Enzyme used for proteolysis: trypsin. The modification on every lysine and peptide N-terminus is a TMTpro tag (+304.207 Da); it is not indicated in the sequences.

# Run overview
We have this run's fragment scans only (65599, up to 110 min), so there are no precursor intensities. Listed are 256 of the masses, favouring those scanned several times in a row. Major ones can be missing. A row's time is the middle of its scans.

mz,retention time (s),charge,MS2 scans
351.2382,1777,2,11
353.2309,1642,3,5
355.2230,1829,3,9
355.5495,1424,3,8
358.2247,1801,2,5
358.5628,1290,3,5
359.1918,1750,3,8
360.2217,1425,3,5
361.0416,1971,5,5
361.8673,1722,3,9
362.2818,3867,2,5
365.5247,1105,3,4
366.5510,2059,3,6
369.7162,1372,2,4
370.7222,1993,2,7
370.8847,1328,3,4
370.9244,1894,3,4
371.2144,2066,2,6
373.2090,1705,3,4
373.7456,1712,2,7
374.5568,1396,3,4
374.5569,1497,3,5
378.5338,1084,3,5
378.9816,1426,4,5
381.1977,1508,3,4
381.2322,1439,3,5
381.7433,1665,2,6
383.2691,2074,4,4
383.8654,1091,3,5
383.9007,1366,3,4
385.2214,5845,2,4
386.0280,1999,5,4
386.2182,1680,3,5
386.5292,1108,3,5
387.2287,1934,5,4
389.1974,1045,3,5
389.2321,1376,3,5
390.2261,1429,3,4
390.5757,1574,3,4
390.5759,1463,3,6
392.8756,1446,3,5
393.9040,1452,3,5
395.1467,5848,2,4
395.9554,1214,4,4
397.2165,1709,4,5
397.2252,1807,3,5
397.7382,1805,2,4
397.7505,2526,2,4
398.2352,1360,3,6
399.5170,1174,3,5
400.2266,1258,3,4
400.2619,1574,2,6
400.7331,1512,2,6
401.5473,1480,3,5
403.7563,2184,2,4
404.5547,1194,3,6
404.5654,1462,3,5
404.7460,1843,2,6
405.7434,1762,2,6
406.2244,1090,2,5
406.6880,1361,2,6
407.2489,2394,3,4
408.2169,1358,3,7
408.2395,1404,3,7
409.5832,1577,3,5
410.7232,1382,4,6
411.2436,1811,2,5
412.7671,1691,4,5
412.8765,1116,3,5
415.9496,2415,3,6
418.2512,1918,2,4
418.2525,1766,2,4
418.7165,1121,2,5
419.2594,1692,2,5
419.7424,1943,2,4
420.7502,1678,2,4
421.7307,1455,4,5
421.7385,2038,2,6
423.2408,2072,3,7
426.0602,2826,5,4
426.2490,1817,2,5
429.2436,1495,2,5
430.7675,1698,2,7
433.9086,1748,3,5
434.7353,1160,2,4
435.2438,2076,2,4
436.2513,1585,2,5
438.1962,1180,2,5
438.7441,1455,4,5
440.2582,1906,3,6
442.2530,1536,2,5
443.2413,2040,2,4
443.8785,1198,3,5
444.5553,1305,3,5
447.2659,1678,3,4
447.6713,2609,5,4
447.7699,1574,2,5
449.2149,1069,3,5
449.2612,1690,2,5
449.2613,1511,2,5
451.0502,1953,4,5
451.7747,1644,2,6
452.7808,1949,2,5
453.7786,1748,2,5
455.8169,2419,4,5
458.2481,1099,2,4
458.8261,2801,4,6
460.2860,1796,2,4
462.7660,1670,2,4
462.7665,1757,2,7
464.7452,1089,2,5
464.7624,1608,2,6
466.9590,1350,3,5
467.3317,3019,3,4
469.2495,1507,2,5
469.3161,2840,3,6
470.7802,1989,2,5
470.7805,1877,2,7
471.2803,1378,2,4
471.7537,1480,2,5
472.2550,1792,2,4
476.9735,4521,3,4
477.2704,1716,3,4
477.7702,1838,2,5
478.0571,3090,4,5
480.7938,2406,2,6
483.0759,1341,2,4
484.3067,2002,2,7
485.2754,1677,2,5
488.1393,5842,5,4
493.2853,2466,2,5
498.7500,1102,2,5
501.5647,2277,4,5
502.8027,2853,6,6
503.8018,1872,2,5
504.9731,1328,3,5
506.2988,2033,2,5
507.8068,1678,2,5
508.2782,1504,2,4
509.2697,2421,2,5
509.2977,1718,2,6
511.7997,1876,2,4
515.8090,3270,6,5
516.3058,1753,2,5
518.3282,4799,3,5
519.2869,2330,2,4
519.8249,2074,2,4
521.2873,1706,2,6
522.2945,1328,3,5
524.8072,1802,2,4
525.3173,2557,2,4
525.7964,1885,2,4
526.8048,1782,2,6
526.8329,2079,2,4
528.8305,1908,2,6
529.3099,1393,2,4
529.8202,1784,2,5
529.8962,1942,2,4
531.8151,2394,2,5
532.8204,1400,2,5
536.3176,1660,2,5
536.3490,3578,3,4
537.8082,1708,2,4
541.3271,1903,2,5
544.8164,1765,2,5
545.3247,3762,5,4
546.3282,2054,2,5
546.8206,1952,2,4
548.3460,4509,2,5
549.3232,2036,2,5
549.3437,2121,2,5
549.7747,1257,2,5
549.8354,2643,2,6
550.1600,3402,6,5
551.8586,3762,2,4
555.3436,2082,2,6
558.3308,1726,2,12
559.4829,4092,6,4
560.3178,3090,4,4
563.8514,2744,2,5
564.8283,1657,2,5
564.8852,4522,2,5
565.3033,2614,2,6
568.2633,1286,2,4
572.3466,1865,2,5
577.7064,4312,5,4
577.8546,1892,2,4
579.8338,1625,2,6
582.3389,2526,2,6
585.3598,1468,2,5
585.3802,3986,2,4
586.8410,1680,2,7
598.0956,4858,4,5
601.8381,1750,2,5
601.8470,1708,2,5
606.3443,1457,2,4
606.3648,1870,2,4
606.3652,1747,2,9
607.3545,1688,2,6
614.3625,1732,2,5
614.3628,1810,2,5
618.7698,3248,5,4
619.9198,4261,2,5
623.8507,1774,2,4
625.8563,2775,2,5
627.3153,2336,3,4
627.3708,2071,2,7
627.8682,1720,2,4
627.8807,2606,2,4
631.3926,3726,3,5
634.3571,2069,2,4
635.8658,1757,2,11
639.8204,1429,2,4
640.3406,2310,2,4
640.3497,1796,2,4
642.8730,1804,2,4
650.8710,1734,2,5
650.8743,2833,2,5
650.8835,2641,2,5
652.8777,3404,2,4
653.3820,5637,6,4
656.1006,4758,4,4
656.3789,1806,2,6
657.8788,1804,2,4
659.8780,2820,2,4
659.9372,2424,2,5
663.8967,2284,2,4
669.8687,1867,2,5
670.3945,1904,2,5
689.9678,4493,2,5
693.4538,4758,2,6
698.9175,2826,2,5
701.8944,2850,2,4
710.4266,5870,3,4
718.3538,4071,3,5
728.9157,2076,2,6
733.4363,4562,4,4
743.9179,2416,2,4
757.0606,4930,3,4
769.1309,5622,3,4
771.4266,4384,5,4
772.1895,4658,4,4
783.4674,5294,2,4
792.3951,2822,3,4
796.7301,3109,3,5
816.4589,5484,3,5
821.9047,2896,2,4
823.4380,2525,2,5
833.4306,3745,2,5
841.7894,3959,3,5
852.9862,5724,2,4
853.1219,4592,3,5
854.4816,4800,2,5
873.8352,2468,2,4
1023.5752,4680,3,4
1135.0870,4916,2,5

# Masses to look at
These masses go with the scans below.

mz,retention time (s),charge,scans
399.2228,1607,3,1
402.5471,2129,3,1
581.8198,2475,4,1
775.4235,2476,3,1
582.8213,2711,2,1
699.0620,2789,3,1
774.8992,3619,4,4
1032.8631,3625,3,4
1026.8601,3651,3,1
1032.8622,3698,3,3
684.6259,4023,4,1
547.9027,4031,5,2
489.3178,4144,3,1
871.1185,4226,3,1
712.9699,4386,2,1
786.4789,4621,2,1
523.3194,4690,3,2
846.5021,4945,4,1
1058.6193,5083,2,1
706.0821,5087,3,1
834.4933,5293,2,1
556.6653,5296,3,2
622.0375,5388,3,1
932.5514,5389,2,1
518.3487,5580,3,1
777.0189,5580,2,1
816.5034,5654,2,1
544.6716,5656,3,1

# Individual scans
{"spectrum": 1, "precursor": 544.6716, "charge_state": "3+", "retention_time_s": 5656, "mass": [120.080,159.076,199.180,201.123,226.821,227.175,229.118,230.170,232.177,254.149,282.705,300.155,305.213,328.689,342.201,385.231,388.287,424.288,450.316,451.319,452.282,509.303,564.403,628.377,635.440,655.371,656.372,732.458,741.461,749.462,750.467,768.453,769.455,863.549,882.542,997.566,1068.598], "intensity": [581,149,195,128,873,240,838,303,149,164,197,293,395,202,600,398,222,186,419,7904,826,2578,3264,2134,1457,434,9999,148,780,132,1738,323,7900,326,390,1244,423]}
Candidate sequences:
1) FGFLLDALK (prob. 99%)
Assigned peaks:
- 656.372: b3+
- 451.319: y1+
- 769.455: b4+
- 564.403: y2+
- 509.303: b2+
- 628.377: a3+
- 750.467: y4+
- 635.440: y3+
- 997.566: b6+
- 229.118: int. LD
- 452.282: b1+
- 741.461: a4+
- 342.201: int. LLD
- 120.080: imm F
- 1068.598: b7+
- 305.213: cleaved tag
- 882.542: b5+
- 863.549: y5+
- 300.155: int. LDA
- 227.175: int. LL
- 282.705: y2++
- 199.180: int. LL-CO
- 424.288: a1+
- 732.458: y4-H2O+
- 201.123: int. LD-CO

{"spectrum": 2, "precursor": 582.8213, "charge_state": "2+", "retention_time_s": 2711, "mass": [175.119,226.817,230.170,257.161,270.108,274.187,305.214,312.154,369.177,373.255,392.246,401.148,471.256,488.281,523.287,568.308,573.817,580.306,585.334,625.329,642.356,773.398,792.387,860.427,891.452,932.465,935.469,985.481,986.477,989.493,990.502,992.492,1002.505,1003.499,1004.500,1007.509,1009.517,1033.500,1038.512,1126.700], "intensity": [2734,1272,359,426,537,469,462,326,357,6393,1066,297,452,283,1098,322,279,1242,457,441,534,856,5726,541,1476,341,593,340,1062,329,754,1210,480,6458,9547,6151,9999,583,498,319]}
Candidate sequences:
1) SMGPDVVR (prob. 99%)
Assigned peaks:
- 373.255: y3+
- 792.387: b5+
- 175.119: y1+
- 891.452: b6+
- 580.306: b3+
- 523.287: b2+
- 392.246: b1+
- 773.398: y7+
- 270.108: int. GPD
- 642.356: y6+
- 274.187: y2+
- 305.214: cleaved tag
- 585.334: y5+
- 471.256: y4-NH3+
- 625.329: y6-NH3+
- 257.161: y2-NH3+
- 369.177: int. GPDV
- 312.154: int. PDV
- 568.308: y5-NH3+
- 401.148: int. MGPD
- 488.281: y4+
- 573.817: precursor-H2O++

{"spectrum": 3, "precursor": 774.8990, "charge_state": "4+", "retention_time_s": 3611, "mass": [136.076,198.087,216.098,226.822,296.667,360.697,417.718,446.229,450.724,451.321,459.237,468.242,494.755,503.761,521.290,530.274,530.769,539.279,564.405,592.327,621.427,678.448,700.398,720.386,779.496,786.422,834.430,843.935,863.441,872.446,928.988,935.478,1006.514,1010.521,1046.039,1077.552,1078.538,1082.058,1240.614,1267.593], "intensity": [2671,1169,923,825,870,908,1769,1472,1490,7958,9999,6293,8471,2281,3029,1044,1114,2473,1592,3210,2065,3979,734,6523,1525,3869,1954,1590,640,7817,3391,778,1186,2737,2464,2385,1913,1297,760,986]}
Candidate sequences:
1) TDAQNTAAYIGN(deam)GDRAETYTGGLK (prob. 98%)
Assigned peaks:
- 451.321: y1+
- 872.446: y14++
- 720.386: b4+
- 678.448: y4+
- 786.422: y12++
- 928.988: y15++
- 592.327: b3+
- 521.290: b2+
- 1010.521: y16++
- 136.076: imm Y
- 1046.039: y17++
- 1077.552: b8+
- 621.427: y3+
- 834.430: b5+
- 564.405: y2+
- 843.935: y13++
- 779.496: y5+
- 1006.514: b7+
- 198.087: int. NT-H2O
- 216.098: int. NT
- 935.478: b6+
- 1240.614: b9+
- 700.398: y10++
- 863.441: y14-H2O++

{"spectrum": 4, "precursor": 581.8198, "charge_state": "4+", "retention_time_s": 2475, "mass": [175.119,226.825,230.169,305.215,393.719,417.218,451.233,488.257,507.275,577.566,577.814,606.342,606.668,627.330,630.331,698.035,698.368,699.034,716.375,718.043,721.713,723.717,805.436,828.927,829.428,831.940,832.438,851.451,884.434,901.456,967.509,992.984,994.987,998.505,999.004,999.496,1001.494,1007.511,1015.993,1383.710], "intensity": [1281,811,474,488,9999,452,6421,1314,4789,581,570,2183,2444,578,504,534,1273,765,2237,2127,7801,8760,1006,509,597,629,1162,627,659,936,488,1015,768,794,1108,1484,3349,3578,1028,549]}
Candidate sequences:
1) SDVQAAKDDAARANQR (prob. 99%)
Assigned peaks:
- 393.719: y7++
- 451.233: y8++
- 507.275: b2+
- 606.668: y14+++
- 606.342: b3+
- 488.257: y4+
- 175.119: y1+
- 698.368: y6-NH3+
- 832.438: b11-NH3++
- 805.436: b5+
- 901.456: y8+
- 884.434: y8-NH3+
- 851.451: y13-NH3++
- 577.566: precursor-NH3++++
- 627.330: y5-NH3+
- 577.814: precursor-NH3++++ iso1
- 305.215: cleaved tag
- 417.218: y3+

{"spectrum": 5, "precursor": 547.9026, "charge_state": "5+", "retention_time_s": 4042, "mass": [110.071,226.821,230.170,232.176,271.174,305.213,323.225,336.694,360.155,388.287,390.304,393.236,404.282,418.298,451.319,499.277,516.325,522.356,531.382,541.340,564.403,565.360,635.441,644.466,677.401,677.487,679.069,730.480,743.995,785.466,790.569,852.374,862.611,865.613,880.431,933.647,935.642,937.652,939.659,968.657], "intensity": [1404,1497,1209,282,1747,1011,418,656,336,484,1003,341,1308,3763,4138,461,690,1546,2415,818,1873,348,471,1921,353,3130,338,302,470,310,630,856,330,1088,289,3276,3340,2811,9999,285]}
Candidate sequences:
1) VHMLPDFVHFNHNAHIAK (prob. 90%)
Assigned peaks:
- 451.319: y1+
- 271.174: b2++
- 522.356: y2+
- 110.071: imm H
- 404.282: b1+
- 305.213: cleaved tag
- 541.340: b2+
- 336.694: b3++
- 635.441: y3+
- 499.277: b6++
- 393.236: b4++
- 360.155: int. PDF
- 785.466: b4+

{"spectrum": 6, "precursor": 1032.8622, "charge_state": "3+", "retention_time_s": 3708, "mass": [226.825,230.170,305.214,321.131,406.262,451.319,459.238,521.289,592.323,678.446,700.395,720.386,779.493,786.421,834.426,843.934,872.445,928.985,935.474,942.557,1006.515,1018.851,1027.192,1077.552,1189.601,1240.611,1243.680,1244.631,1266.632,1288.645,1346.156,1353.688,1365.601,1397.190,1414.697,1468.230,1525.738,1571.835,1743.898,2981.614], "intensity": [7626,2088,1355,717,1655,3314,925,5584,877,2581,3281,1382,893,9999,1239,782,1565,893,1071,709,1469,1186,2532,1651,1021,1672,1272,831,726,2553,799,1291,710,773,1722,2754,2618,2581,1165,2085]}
The same neutral mass as scan 3, at another charge, but 2 min later. Recurring here: that scan's y1+, y4+, y5+, y10++, y12++, y13++, y14++ and y15++.
Candidate sequences:
1) TDAQNTAAYIGN(deam)GDRAETYTGGLK (prob. 99%)
Assigned peaks:
- 786.421: y12++
- 521.289: b2+
- 451.319: y1+
- 700.395: y10++
- 1525.738: b12+
- 678.446: y4+
- 1571.835: y12+
- 1288.645: y22++
- 1027.192: precursor-NH3+++
- 1240.611: b9+
- 406.262: b1+
- 1077.552: b8+
- 872.445: y14++
- 1006.515: b7+
- 720.386: b4+
- 305.214: cleaved tag
- 1353.688: b10+
- 1243.680: y9+
- 834.426: b5+
- 935.474: b6+
- 779.493: y5+
- 928.985: y15++
- 592.323: b3+
- 1346.156: y23++
- 843.934: y13++
- 942.557: y6+

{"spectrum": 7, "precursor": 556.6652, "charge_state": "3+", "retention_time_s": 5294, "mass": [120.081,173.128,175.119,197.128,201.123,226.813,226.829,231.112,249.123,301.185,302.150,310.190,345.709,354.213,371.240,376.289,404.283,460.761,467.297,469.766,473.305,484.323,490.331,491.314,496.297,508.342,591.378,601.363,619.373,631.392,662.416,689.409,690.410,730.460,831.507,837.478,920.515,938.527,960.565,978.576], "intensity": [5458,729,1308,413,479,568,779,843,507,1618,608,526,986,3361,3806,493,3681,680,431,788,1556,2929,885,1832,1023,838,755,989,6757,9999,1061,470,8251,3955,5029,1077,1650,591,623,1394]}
Candidate sequences:
1) VSQAFTVFLPVR (prob. 99%)
Assigned peaks:
- 631.392: y5+
- 690.410: b4+
- 619.373: b3+
- 120.081: imm F
- 831.507: y7+
- 730.460: y6+
- 371.240: y3+
- 404.283: b1+
- 354.213: y3-NH3+
- 484.323: y4+
- 491.314: b2+
- 920.515: b6-H2O+
- 473.305: b2-H2O+
- 978.576: y8+
- 175.119: y1+
- 837.478: b5+
- 662.416: a4+
- 601.363: b3-H2O+
- 231.112: int. FT-H2O
- 591.378: a3+
- 173.128: int. TV-CO
- 960.565: y8-H2O+
- 938.527: b6+
- 249.123: int. FT
- 376.289: a1+
- 201.123: int. TV
- 467.297: y4-NH3+
- 197.128: int. PV

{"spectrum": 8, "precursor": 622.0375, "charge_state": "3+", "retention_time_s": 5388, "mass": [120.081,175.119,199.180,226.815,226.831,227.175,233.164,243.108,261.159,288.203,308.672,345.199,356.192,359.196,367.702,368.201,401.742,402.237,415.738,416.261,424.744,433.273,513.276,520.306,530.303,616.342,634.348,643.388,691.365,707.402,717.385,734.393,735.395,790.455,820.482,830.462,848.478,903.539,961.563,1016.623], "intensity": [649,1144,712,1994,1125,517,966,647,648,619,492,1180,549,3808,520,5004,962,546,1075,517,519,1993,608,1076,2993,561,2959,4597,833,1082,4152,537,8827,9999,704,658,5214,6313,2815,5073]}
Candidate sequences:
1) QSNTLLIFINQIR (prob. 99%)
Assigned peaks:
- 790.455: y6+
- 735.395: b4+
- 903.539: y7+
- 848.478: b5+
- 1016.623: y8+
- 643.388: y5+
- 717.385: b4-H2O+
- 530.303: y4+
- 634.348: b3+
- 961.563: b6+
- 433.273: b1+
- 175.119: y1+
- 707.402: a4+
- 520.306: b2+
- 233.164: int. IF-CO
- 199.180: int. LL-CO
- 820.482: a5+
- 830.462: b5-H2O+
- 120.081: imm F
- 261.159: int. IF
- 243.108: int. NQ
- 288.203: y2+
- 513.276: y4-NH3+
- 616.342: b3-H2O+
- 356.192: int. INQ
- 416.261: y3+
- 227.175: int. LL

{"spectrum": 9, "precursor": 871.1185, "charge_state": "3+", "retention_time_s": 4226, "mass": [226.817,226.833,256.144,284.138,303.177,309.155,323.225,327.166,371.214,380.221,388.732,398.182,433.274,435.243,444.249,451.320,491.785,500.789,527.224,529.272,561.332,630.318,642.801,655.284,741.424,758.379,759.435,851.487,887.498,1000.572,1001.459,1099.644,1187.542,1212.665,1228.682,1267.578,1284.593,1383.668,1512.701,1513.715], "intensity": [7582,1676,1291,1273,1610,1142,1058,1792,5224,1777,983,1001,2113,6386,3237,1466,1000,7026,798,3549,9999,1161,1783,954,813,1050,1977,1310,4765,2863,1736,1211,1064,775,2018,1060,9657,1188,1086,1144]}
Candidate sequences:
1) QQPTQLVEVPWNEQTPEQR (prob. 99%)
Assigned peaks:
- 561.332: b2+
- 1284.593: y10+
- 887.498: b5+
- 529.272: y4+
- 1000.572: b6+
- 433.274: b1+
- 1228.682: b8+
- 759.435: b4+
- 327.166: int. QPT
- 642.801: y10++
- 1001.459: y8+
- 303.177: y2+
- 256.144: int. PW-CO
- 284.138: int. PW
- 1099.644: b7+
- 1383.668: y11+
- 630.318: y5+
- 1513.715: y12+ iso1
- 309.155: int. QPT-H2O
- 1512.701: y12+
- 1187.542: y9+
- 1267.578: y10-NH3+
- 758.379: y6+
- 398.182: int. PWN
- 655.284: int. PWNEQ
- 741.424: b4-H2O+
- 527.224: int. PWNE

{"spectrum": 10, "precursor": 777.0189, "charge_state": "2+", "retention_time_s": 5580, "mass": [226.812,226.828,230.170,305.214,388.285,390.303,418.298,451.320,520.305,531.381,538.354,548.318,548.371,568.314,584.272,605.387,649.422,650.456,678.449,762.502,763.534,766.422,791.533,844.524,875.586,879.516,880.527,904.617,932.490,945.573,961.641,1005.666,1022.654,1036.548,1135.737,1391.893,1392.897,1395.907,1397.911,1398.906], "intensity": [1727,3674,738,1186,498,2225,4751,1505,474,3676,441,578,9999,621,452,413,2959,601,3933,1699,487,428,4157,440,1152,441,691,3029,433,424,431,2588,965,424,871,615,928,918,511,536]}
Candidate sequences:
1) ILFLLTPK (prob. 99%)
Assigned peaks:
- 548.371: y2+
- 418.298: b1+
- 791.533: b4+
- 678.449: b3+
- 531.381: b2+
- 904.617: b5+
- 649.422: y3+
- 1005.666: b6+
- 390.303: a1+
- 762.502: y4+
- 451.320: y1+
- 305.214: cleaved tag
- 875.586: y5+
- 1022.654: y6+
- 1135.737: y7+
- 650.456: a3+
- 763.534: a4+

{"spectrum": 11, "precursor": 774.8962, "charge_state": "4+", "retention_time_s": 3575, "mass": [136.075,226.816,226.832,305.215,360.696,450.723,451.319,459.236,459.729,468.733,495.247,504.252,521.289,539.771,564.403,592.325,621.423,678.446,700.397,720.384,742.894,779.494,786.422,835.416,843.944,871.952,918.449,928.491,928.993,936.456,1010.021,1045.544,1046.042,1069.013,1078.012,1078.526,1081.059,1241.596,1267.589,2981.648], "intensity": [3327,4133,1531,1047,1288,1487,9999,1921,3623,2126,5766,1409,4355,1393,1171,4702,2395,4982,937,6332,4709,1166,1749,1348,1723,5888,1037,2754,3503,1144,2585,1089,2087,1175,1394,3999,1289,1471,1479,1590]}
Same neutral mass as scan 6, at another charge, but 2 min earlier. A modification may sit on another residue here, which would move the fragments between the two sites. The peaks in common include scan 6's b2+, b3+, b4+, y1+, y4+, y5+, y10++ and y12++.
Candidate sequences:
1) TDAQN(deam)TAAYIGNGDRAETYTGGLK (prob. 99%)
Assigned peaks:
- 451.319: y1+
- 720.384: b4+
- 871.952: y14++
- 678.446: y4+
- 592.325: b3+
- 521.289: b2+
- 1078.526: b8+
- 928.993: y15++ iso1
- 136.075: imm Y
- 928.491: y15++
- 1010.021: y16++
- 621.423: y3+
- 1046.042: y17++ iso1
- 786.422: y12++
- 1241.596: b9+
- 1078.012: b18++
- 835.416: b5+
- 1081.059: y18++
- 1069.013: b18-H2O++
- 564.403: y2+
- 779.494: y5+
- 936.456: b6+
- 1045.544: y17++
- 305.215: cleaved tag
- 918.449: b6-H2O+
- 700.397: y10++

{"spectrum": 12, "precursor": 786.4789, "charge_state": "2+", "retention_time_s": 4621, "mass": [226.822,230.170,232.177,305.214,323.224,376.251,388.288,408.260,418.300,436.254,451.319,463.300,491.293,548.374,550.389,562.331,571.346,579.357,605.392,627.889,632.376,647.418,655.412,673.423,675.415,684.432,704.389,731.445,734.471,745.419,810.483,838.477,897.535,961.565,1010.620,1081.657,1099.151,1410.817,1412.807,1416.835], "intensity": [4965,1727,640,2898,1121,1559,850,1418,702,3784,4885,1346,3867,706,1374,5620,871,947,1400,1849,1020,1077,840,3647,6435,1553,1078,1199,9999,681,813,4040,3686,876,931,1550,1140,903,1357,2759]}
Candidate sequences:
1) WAIYPSVK (prob. 99%)
Assigned peaks:
- 734.471: y4+
- 675.415: b3+
- 562.331: b2+
- 451.319: y1+
- 838.477: b4+
- 491.293: b1+
- 897.535: y5+
- 305.214: cleaved tag
- 1081.657: y7+
- 550.389: y2+
- 463.300: a1+
- 647.418: a3+
- 1010.620: y6+
- 810.483: a4+

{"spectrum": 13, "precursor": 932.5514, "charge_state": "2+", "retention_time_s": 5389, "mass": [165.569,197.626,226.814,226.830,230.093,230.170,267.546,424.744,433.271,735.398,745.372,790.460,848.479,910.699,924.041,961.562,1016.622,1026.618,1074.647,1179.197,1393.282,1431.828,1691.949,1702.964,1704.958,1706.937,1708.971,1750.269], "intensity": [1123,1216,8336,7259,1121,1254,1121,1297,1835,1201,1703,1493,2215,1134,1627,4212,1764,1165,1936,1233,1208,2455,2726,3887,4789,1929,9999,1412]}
The same neutral mass as scan 8, at another charge and at about the same time. Shared peaks include scan 8's b1+, b4+, b5+, b6+, y6+ and y8+.
Candidate sequences:
1) QSNTLLIFINQIR (prob. 90%)
Assigned peaks:
- 961.562: b6+
- 1431.828: y12+
- 848.479: b5+
- 1074.647: b7+
- 433.271: b1+
- 1016.622: y8+
- 924.041: precursor-NH3++
- 790.460: y6+
- 735.398: b4+

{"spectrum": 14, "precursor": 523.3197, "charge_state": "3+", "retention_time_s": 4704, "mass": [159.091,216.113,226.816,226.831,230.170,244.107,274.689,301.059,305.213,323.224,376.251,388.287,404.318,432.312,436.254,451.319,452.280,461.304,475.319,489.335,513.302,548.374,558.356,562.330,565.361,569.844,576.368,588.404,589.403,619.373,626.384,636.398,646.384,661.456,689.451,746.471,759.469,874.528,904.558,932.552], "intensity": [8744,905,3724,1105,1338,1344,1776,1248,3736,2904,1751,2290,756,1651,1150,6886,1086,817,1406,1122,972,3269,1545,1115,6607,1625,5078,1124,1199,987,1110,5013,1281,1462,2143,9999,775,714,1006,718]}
Candidate sequences:
1) AWLSGLSPK selected as M+1 (prob. 65%)
2) AINRLMNK (prob. 10%)
Assigned peaks, assuming the first:
- 159.091: imm W
- 451.319: y1+
- 305.213: cleaved tag
- 548.374: y2+
- 274.689: y2++
- 376.251: b1+
- 562.330: b2+
- 904.558: a6+
- 932.552: b6+
- 874.528: y6-H2O+

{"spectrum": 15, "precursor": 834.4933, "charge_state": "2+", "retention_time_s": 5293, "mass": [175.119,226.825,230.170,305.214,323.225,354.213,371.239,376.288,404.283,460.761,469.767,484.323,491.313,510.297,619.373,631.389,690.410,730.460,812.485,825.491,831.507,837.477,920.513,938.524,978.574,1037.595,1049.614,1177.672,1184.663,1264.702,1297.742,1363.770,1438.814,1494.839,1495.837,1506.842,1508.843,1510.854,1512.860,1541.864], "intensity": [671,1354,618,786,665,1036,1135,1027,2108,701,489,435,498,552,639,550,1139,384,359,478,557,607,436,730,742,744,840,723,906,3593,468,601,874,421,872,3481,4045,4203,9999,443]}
Same neutral mass as scan 7, at another charge and at about the same time. The peaks in common include scan 7's b6+, y1+, y3+, y4+, y5+, y6+, y7+ and y8+.
Candidate sequences:
1) VSQAFTVFLPVR (prob. 99%)
Assigned peaks:
- 1264.702: y11+
- 404.283: b1+
- 690.410: b4+
- 371.239: y3+
- 354.213: y3-NH3+
- 376.288: a1+
- 1184.663: b8+
- 1049.614: y9+
- 305.214: cleaved tag
- 1037.595: b7+
- 978.574: y8+
- 938.524: b6+
- 1177.672: y10+
- 175.119: y1+
- 619.373: b3+
- 837.477: b5+
- 831.507: y7+
- 631.389: y5+
- 491.313: b2+
- 825.491: precursor-H2O++
- 1297.742: b9+
- 920.513: b6-H2O+
- 484.323: y4+
- 730.460: y6+

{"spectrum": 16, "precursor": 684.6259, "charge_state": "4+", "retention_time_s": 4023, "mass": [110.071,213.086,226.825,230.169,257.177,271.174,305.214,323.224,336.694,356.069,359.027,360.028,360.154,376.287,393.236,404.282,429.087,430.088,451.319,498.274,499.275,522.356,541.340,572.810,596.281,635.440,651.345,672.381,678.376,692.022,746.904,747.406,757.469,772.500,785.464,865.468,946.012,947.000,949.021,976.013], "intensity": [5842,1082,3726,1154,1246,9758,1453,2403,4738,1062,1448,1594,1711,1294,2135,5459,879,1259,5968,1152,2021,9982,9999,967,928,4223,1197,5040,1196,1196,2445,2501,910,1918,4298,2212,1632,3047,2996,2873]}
The same neutral mass as scan 5, at another charge and at about the same time. The peaks in common include scan 5's b2++, b3++, b4+, b4++, b6++, y1+, y2+ and y3+.
Candidate sequences:
1) VHMLPDFVHFNHNAHIAK (prob. 99%)
Assigned peaks:
- 541.340: b2+
- 522.356: y2+
- 271.174: b2++
- 451.319: y1+
- 110.071: imm H
- 404.282: b1+
- 672.381: b3+
- 336.694: b3++
- 785.464: b4+
- 635.440: y3+
- 976.013: y14++
- 747.406: y10++ iso1
- 746.904: y10++
- 393.236: b4++
- 499.275: b6++
- 772.500: y4+
- 360.154: int. PDF
- 305.214: cleaved tag
- 376.287: a1+
- 678.376: y9++
- 498.274: y10+++
- 213.086: int. PD
- 572.810: b7++
- 596.281: int. PDFVH
- 757.469: a4+

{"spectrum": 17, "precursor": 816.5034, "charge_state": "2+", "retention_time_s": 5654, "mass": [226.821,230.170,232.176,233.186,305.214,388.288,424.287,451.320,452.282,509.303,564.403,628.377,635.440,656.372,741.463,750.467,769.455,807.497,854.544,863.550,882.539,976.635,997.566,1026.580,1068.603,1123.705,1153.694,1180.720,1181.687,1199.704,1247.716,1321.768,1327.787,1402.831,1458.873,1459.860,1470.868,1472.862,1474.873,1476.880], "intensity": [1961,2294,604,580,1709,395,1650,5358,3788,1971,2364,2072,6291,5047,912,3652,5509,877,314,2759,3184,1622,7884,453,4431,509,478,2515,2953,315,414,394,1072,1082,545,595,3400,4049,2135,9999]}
The same neutral mass as scan 1, in a different charge state and at about the same time. The peaks in common include scan 1's b5+, b6+, b7+, y1+, y2+, y3+, y4+ and y5+.
Candidate sequences:
1) FGFLLDALK (prob. 99%)
Assigned peaks:
- 997.566: b6+
- 635.440: y3+
- 769.455: b4+
- 451.320: y1+
- 656.372: b3+
- 1068.603: b7+
- 452.282: b1+
- 750.467: y4+
- 882.539: b5+
- 1181.687: b8+
- 863.550: y5+
- 1180.720: y8+
- 564.403: y2+
- 628.377: a3+
- 509.303: b2+
- 305.214: cleaved tag
- 424.287: a1+
- 976.635: y6+
- 741.463: a4+
- 807.497: precursor-H2O++
- 1123.705: y7+
- 1153.694: a8+
- 854.544: a5+

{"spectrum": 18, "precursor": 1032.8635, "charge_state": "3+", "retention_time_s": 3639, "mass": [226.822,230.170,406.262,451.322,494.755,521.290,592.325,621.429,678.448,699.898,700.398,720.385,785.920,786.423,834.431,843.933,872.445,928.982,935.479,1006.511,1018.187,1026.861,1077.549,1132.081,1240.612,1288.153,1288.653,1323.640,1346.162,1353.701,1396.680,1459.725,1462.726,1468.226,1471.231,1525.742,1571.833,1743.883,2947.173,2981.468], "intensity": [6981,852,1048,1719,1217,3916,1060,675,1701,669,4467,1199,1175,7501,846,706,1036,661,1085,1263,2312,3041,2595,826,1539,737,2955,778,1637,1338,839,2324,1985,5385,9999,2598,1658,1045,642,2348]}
Same neutral mass as scan 3, at another charge and at about the same time. The peaks in common include scan 3's y1+, y3+, y4+, y10++, y12++, y13++, y14++ and y15++.
Candidate sequences:
1) TDAQNTAAYIGN(deam)GDRAETYTGGLK (prob. 99%)
Assigned peaks:
- 786.423: y12++
- 700.398: y10++
- 521.290: b2+
- 1026.861: precursor-H2O+++
- 1288.653: y22++
- 1525.742: b12+
- 1077.549: b8+
- 451.322: y1+
- 678.448: y4+
- 1571.833: y12+
- 1346.162: y23++
- 1240.612: b9+
- 1353.701: b10+
- 1006.511: b7+
- 720.385: b4+
- 935.479: b6+
- 592.325: b3+
- 406.262: b1+
- 1743.883: y14+
- 872.445: y14++
- 834.431: b5+
- 1132.081: y19++
- 1323.640: b23++
- 843.933: y13++
- 621.429: y3+
- 928.982: y15++

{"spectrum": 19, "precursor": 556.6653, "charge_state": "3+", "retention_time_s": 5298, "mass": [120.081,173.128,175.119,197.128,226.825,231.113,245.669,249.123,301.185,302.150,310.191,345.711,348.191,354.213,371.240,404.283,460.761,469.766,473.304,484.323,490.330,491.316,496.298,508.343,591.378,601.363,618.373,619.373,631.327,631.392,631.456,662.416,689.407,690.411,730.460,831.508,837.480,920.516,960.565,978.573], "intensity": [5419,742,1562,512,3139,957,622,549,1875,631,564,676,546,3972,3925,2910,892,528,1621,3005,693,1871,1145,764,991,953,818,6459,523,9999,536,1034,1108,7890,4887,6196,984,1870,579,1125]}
The same precursor as scan 7 and at about the same time. The peaks in common include scan 7's b5+, y1+, y3+, y4+, y5+, y6+, y7+ and y8+.
Candidate sequences:
1) VSQAFTVFLPVR (prob. 99%)
Assigned peaks:
- 631.392: y5+
- 690.411: b4+
- 619.373: b3+
- 831.508: y7+
- 120.081: imm F
- 730.460: y6+
- 354.213: y3-NH3+
- 371.240: y3+
- 484.323: y4+
- 404.283: b1+
- 491.316: b2+
- 920.516: b6-H2O+
- 473.304: b2-H2O+
- 175.119: y1+
- 978.573: y8+
- 662.416: a4+
- 591.378: a3+
- 837.480: b5+
- 231.113: int. FT-H2O
- 601.363: b3-H2O+
- 960.565: y8-H2O+
- 249.123: int. FT
- 348.191: int. FTV
- 197.128: int. PV

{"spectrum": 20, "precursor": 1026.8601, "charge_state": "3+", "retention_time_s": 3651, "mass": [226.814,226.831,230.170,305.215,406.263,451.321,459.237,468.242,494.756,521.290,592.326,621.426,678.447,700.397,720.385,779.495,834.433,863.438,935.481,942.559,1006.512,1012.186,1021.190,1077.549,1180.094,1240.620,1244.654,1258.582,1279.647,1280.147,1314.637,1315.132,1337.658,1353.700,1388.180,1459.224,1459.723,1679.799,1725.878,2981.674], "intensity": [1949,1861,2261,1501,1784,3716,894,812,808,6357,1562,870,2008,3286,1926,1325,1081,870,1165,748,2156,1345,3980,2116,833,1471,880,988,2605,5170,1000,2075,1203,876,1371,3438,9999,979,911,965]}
Relative to scan 11, the neutral mass is about 18.00 Da lighter. Recurring here: scan 11's b2+, b3+, b4+, y1+, y3+, y4+, y5+ and y10++.
Candidate sequences:
1) TDAQNTAAYIGN(-nh3)GDRAETYTGGLK (prob. 70%)
Assigned peaks:
- 521.290: b2+
- 1280.147: y22++ iso1
- 1021.190: precursor-NH3+++
- 451.321: y1+
- 700.397: y10++
- 1279.647: y22++
- 1006.512: b7+
- 1077.549: b8+
- 1315.132: b23++ iso1
- 678.447: y4+
- 720.385: b4+
- 406.263: b1+
- 592.326: b3+
- 305.215: cleaved tag
- 1240.620: b9+
- 779.495: y5+
- 935.481: b6+
- 834.433: b5+
- 1314.637: b23++
- 1679.799: b14+
- 1725.878: y14+
- 1353.700: b10+
- 863.438: y14++
- 621.426: y3+
- 1180.094: y20++
- 942.559: y6+

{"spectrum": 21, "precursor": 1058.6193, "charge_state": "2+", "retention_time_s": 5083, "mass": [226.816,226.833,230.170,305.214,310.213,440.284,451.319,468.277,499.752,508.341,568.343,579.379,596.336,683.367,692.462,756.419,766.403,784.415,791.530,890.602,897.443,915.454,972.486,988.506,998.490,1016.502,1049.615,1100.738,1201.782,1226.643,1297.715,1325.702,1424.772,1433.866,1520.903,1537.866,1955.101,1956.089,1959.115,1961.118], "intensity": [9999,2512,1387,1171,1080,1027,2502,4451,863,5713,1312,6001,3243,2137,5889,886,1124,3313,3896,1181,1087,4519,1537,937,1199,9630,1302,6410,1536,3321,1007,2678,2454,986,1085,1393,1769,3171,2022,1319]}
Candidate sequences:
1) YQSTMTPLVVIAGK (prob. 99%)
Assigned peaks:
- 1016.502: b6+
- 1100.738: y8+
- 579.379: y3+
- 692.462: y4+
- 508.341: y2+
- 915.454: b5+
- 468.277: b1+
- 791.530: y5+
- 1226.643: b8+
- 784.415: b4+
- 596.336: b2+
- 1325.702: b9+
- 451.319: y1+
- 1424.772: b10+
- 683.367: b3+
- 1201.782: y9+
- 1537.866: b11+
- 568.343: a2+
- 1049.615: precursor-H2O++
- 998.490: b6-H2O+
- 890.602: y6+
- 305.214: cleaved tag
- 766.403: b4-H2O+
- 897.443: b5-H2O+
- 1520.903: y12+
- 310.213: int. PLV
- 440.284: a1+
- 1297.715: a9+
- 1433.866: y11+
- 988.506: a6+
- 756.419: a4+

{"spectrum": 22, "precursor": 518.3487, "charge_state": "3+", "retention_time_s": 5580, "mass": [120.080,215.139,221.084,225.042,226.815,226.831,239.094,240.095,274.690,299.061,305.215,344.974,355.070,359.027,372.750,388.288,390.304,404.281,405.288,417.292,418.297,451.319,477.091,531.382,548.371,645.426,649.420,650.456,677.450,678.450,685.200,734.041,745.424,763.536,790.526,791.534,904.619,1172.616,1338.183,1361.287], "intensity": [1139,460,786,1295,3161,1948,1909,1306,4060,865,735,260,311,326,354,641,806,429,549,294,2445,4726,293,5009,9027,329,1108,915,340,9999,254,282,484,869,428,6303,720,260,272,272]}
The same neutral mass as scan 10, at another charge and at about the same time. The peaks in common include scan 10's b1+, b2+, b3+, b4+, b5+, y1+, y2+ and y3+.
Candidate sequences:
1) ILFLLTPK (prob. 99%)
Assigned peaks:
- 678.450: b3+
- 548.371: y2+
- 791.534: b4+
- 531.382: b2+
- 451.319: y1+
- 274.690: y2++
- 418.297: b1+
- 120.080: imm F
- 649.420: y3+
- 650.456: a3+
- 763.536: a4+
- 390.304: a1+
- 305.215: cleaved tag
- 904.619: b5+
- 215.139: int. LT
- 372.750: y4-H2O++

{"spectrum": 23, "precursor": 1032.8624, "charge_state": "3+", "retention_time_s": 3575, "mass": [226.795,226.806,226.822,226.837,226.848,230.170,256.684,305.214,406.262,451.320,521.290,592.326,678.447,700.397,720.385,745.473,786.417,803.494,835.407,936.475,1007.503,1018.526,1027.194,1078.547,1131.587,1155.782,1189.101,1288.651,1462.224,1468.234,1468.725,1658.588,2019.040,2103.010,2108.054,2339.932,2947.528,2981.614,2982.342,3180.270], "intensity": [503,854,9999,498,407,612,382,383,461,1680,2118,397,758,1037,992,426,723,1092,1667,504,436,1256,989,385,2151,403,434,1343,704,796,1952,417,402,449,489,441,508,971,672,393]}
Same precursor as scan 6, but 2 min earlier. A modification may sit on another residue here, which would move the fragments between the two sites. Recurring here: scan 6's b2+, b3+, b4+, y1+, y4+, y10++, y12++ and y22++.
Candidate sequences:
1) TDAQN(deam)TAAYIGNGDRAETYTGGLK (prob. 99%)
Assigned peaks:
- 1131.587: y19++
- 521.290: b2+
- 451.320: y1+
- 835.407: b5+
- 1288.651: y22++
- 700.397: y10++
- 720.385: b4+
- 1027.194: precursor-NH3+++
- 678.447: y4+
- 786.417: y12++
- 406.262: b1+
- 1007.503: b7+
- 1189.101: y20++
- 2019.040: y16+
- 592.326: b3+
- 305.214: cleaved tag

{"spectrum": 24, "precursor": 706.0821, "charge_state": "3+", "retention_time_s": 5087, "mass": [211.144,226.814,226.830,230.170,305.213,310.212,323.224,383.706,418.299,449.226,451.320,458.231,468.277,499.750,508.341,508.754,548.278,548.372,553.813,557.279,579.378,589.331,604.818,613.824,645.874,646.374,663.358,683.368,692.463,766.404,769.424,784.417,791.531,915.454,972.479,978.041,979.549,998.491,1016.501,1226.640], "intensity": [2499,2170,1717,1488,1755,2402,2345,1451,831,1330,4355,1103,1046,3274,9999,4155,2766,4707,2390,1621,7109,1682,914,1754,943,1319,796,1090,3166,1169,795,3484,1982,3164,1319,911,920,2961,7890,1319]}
The same neutral mass as scan 21, in a different charge state and at about the same time. Recurring here: that scan's b5+, b6+, b8+, y1+, y2+, y3+, y4+ and y5+.
Candidate sequences:
1) YQSTMTPLVVIAGK (prob. 99%)
Assigned peaks:
- 508.341: y2+
- 1016.501: b6+
- 579.378: y3+
- 451.320: y1+
- 784.417: b4+
- 692.463: y4+
- 915.454: b5+
- 998.491: b6-H2O+
- 211.144: int. PL
- 310.212: int. PLV
- 791.531: y5+
- 305.213: cleaved tag
- 1226.640: b8+
- 766.404: b4-H2O+
- 683.368: b3+
- 468.277: b1+

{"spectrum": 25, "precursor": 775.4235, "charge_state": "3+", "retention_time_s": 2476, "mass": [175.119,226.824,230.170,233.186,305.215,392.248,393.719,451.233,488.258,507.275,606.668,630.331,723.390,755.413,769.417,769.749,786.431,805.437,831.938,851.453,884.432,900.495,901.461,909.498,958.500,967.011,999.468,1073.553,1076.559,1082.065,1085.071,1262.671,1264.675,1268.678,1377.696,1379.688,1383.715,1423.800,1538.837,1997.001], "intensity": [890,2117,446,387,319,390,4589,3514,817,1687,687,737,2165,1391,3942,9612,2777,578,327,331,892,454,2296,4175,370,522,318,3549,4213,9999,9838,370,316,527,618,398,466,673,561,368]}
Same neutral mass as scan 4, at another charge and at about the same time. Recurring here: scan 4's b2+, b5+, y1+, y4+, y7++, y8+, y8++ and y14+++.
Candidate sequences:
1) SDVQAAKDDAARANQR (prob. 90%)
Assigned peaks:
- 769.749: precursor-NH3+++
- 393.719: y7++
- 909.498: y14++
- 769.417: precursor-H2O+++
- 451.233: y8++
- 786.431: y7+
- 901.461: y8+
- 507.275: b2+
- 884.432: y8-NH3+
- 175.119: y1+
- 488.258: y4+
- 606.668: y14+++
- 1423.800: b8+
- 805.437: b5+
- 1538.837: b9+
- 967.011: y15++
- 900.495: y14-H2O++
- 392.248: b1+
- 958.500: y15-NH3++
- 851.453: y13-NH3++
- 305.215: cleaved tag
- 999.468: y9-NH3+

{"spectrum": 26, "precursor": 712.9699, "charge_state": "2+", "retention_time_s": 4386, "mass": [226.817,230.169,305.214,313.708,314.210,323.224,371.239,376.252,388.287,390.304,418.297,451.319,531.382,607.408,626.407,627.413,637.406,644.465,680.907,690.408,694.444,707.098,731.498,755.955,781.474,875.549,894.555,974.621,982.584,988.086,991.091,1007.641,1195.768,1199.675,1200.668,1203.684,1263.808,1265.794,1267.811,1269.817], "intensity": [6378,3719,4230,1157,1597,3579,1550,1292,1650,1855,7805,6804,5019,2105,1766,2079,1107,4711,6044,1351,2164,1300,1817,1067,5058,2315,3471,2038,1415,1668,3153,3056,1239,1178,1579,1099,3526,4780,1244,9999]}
Candidate sequences:
1) LLLSSGVK (prob. 99%)
Assigned peaks:
- 418.297: b1+
- 451.319: y1+
- 781.474: y5+
- 531.382: b2+
- 644.465: b3+
- 305.214: cleaved tag
- 894.555: y6+
- 1007.641: y7+
- 875.549: b6+
- 694.444: y4+
- 607.408: y3+
- 974.621: b7+
- 390.304: a1+
- 731.498: b4+
- 314.210: int. LLS

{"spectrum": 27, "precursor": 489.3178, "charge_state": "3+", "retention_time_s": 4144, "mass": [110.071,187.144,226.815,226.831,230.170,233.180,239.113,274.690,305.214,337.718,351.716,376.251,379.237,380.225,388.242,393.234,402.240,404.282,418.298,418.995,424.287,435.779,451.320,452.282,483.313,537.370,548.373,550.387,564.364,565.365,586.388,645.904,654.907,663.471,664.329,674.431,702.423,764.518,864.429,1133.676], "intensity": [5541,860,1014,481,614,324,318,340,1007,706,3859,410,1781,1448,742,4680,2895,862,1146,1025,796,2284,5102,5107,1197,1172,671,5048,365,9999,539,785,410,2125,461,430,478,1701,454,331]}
Candidate sequences:
1) FLHTLVK (prob. 99%)
Assigned peaks:
- 565.365: b2+
- 110.071: imm H
- 452.282: b1+
- 451.320: y1+
- 550.387: y2+
- 393.234: b4-H2O++
- 351.716: b3++
- 402.240: b4++
- 663.471: y3+
- 764.518: y4+
- 483.313: precursor-H2O+++
- 537.370: a2+
- 305.214: cleaved tag
- 424.287: a1+
- 702.423: b3+
- 674.431: a3+
- 239.113: int. HT

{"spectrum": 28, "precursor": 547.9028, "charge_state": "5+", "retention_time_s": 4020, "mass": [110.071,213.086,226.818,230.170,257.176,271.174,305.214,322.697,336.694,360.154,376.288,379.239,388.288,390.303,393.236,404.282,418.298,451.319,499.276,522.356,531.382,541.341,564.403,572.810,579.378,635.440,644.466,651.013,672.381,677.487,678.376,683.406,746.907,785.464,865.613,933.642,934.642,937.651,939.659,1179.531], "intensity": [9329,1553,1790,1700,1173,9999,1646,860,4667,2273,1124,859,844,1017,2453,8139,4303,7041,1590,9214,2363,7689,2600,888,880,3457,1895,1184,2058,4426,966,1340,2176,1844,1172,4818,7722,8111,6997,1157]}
Same precursor as scan 5 and at about the same time. The peaks in common include scan 5's b2++, b3++, b4+, b4++, b6++, y1+, y2+ and y3+.
Candidate sequences:
1) VHMLPDFVHFNHNAHIAK (prob. 99%)
Assigned peaks:
- 271.174: b2++
- 110.071: imm H
- 522.356: y2+
- 404.282: b1+
- 541.341: b2+
- 451.319: y1+
- 336.694: b3++
- 635.440: y3+
- 393.236: b4++
- 360.154: int. PDF
- 746.907: y10++
- 672.381: b3+
- 785.464: b4+
- 305.214: cleaved tag
- 499.276: b6++
- 213.086: int. PD
- 651.013: y14+++
- 376.288: a1+
- 678.376: y9++
- 572.810: b7++

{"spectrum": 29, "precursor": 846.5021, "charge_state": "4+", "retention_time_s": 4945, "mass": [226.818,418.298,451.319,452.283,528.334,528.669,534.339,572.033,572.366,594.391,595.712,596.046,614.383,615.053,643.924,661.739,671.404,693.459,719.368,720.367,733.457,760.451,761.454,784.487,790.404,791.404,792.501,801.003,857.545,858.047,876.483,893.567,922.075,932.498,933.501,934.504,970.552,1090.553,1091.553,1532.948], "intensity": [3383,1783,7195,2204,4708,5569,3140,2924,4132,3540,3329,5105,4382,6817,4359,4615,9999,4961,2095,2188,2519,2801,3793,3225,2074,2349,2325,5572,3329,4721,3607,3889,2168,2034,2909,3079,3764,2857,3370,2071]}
Candidate sequences:
1) KHSIIVVGTGLAGASAAASLGELGYK (prob. 90%)
Assigned peaks:
- 671.404: y3+
- 451.319: y1+
- 801.003: b10++
- 596.046: b12+++ iso1
- 693.459: b7++
- 858.047: b11++ iso1
- 614.383: y2+
- 643.924: b6++
- 572.366: b11+++ iso1
- 970.552: y6+
- 594.391: b5++
- 595.712: b12+++
- 857.545: b11++
- 784.487: y4+
- 534.339: b10+++
- 572.033: b11+++

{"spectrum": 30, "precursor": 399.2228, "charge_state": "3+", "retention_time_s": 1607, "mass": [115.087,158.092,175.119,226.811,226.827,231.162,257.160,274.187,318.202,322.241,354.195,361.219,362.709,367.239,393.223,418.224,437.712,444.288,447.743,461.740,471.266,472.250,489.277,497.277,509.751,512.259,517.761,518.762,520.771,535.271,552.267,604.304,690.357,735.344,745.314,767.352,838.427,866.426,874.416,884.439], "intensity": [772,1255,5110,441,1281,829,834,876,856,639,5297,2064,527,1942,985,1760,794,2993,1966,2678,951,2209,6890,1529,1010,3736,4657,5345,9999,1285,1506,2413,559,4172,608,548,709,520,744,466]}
Candidate sequences:
1) RMDQSVR (prob. 99%)
Assigned peaks:
- 489.277: y4+
- 354.195: b3++
- 175.119: y1+
- 735.344: y6+
- 461.740: b5++
- 604.304: y5+
- 472.250: y4-NH3+
- 361.219: y3+
- 418.224: b4++
- 158.092: y1-NH3+
- 471.266: y4-H2O+
- 274.187: y2+
- 257.160: y2-NH3+
- 231.162: b1++
- 690.357: b3-NH3+

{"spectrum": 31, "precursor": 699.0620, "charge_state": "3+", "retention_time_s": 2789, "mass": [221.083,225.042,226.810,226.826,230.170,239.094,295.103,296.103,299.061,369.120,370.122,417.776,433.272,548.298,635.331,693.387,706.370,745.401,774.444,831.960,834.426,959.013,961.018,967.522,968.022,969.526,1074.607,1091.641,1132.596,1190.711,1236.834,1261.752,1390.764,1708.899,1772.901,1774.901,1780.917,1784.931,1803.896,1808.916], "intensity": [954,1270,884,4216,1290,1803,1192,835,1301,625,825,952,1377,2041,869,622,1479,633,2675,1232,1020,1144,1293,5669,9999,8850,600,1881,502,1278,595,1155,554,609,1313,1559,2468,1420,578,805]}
Candidate sequences:
1) QDSAQAVQELNKR (prob. 99%)
Assigned peaks:
- 774.444: y11++
- 548.298: b2+
- 1091.641: y6+
- 706.370: b4+
- 433.272: b1+
- 961.018: b12++
- 1190.711: y7+
- 831.960: y12++
- 1261.752: y8+
- 834.426: b5+
- 417.776: y4++
- 635.331: b3+
- 693.387: precursor-NH3+++
- 1074.607: y6-NH3+
- 1132.596: b8+

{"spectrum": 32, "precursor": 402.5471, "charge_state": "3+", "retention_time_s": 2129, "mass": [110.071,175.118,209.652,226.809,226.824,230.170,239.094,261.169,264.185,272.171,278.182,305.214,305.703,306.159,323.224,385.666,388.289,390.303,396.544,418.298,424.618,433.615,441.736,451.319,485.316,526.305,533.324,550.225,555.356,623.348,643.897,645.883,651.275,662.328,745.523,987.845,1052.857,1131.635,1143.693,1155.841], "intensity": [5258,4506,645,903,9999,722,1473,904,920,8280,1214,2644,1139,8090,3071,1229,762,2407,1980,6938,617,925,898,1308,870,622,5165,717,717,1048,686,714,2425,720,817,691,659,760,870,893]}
Candidate sequences:
1) LHTEDMR (prob. 65%)
Assigned peaks:
- 306.159: y2+
- 418.298: b1+
- 110.071: imm H
- 175.118: y1+
- 305.214: cleaved tag
- 651.275: y5+
- 390.303: a1+
- 396.544: precursor-H2O+++
- 385.666: y6-H2O++
- 278.182: b2++
- 441.736: b5-H2O++
- 550.225: y4+
- 555.356: b2+

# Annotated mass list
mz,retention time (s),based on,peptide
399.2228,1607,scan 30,RMDQSVR
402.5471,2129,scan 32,LHTEDMR (uncertain)
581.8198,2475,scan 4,SDVQAAKDDAARANQR
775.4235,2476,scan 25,SDVQAAKDDAARANQR
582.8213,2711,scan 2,SMGPDVVR
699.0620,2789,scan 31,QDSAQAVQELNKR
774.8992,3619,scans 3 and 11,TDAQN(deam)TAAYIGNGDRAETYTGGLK
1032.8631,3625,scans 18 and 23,TDAQNTAAYIGN(deam)GDRAETYTGGLK
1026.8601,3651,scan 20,TDAQNTAAYIGN(-nh3)GDRAETYTGGLK (uncertain)
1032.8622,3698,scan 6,TDAQNTAAYIGN(deam)GDRAETYTGGLK
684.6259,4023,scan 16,VHMLPDFVHFNHNAHIAK
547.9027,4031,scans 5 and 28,VHMLPDFVHFNHNAHIAK
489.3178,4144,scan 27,FLHTLVK
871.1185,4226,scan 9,QQPTQLVEVPWNEQTPEQR
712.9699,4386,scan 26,LLLSSGVK
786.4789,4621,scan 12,WAIYPSVK
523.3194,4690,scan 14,AWLSGLSPK selected as M+1 (uncertain)
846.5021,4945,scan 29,KHSIIVVGTGLAGASAAASLGELGYK
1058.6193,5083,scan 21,YQSTMTPLVVIAGK
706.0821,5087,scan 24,YQSTMTPLVVIAGK
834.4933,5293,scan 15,VSQAFTVFLPVR
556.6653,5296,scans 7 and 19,VSQAFTVFLPVR
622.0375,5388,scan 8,QSNTLLIFINQIR
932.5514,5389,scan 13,QSNTLLIFINQIR
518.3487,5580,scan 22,ILFLLTPK
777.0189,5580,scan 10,ILFLLTPK
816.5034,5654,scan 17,FGFLLDALK
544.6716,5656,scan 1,FGFLLDALK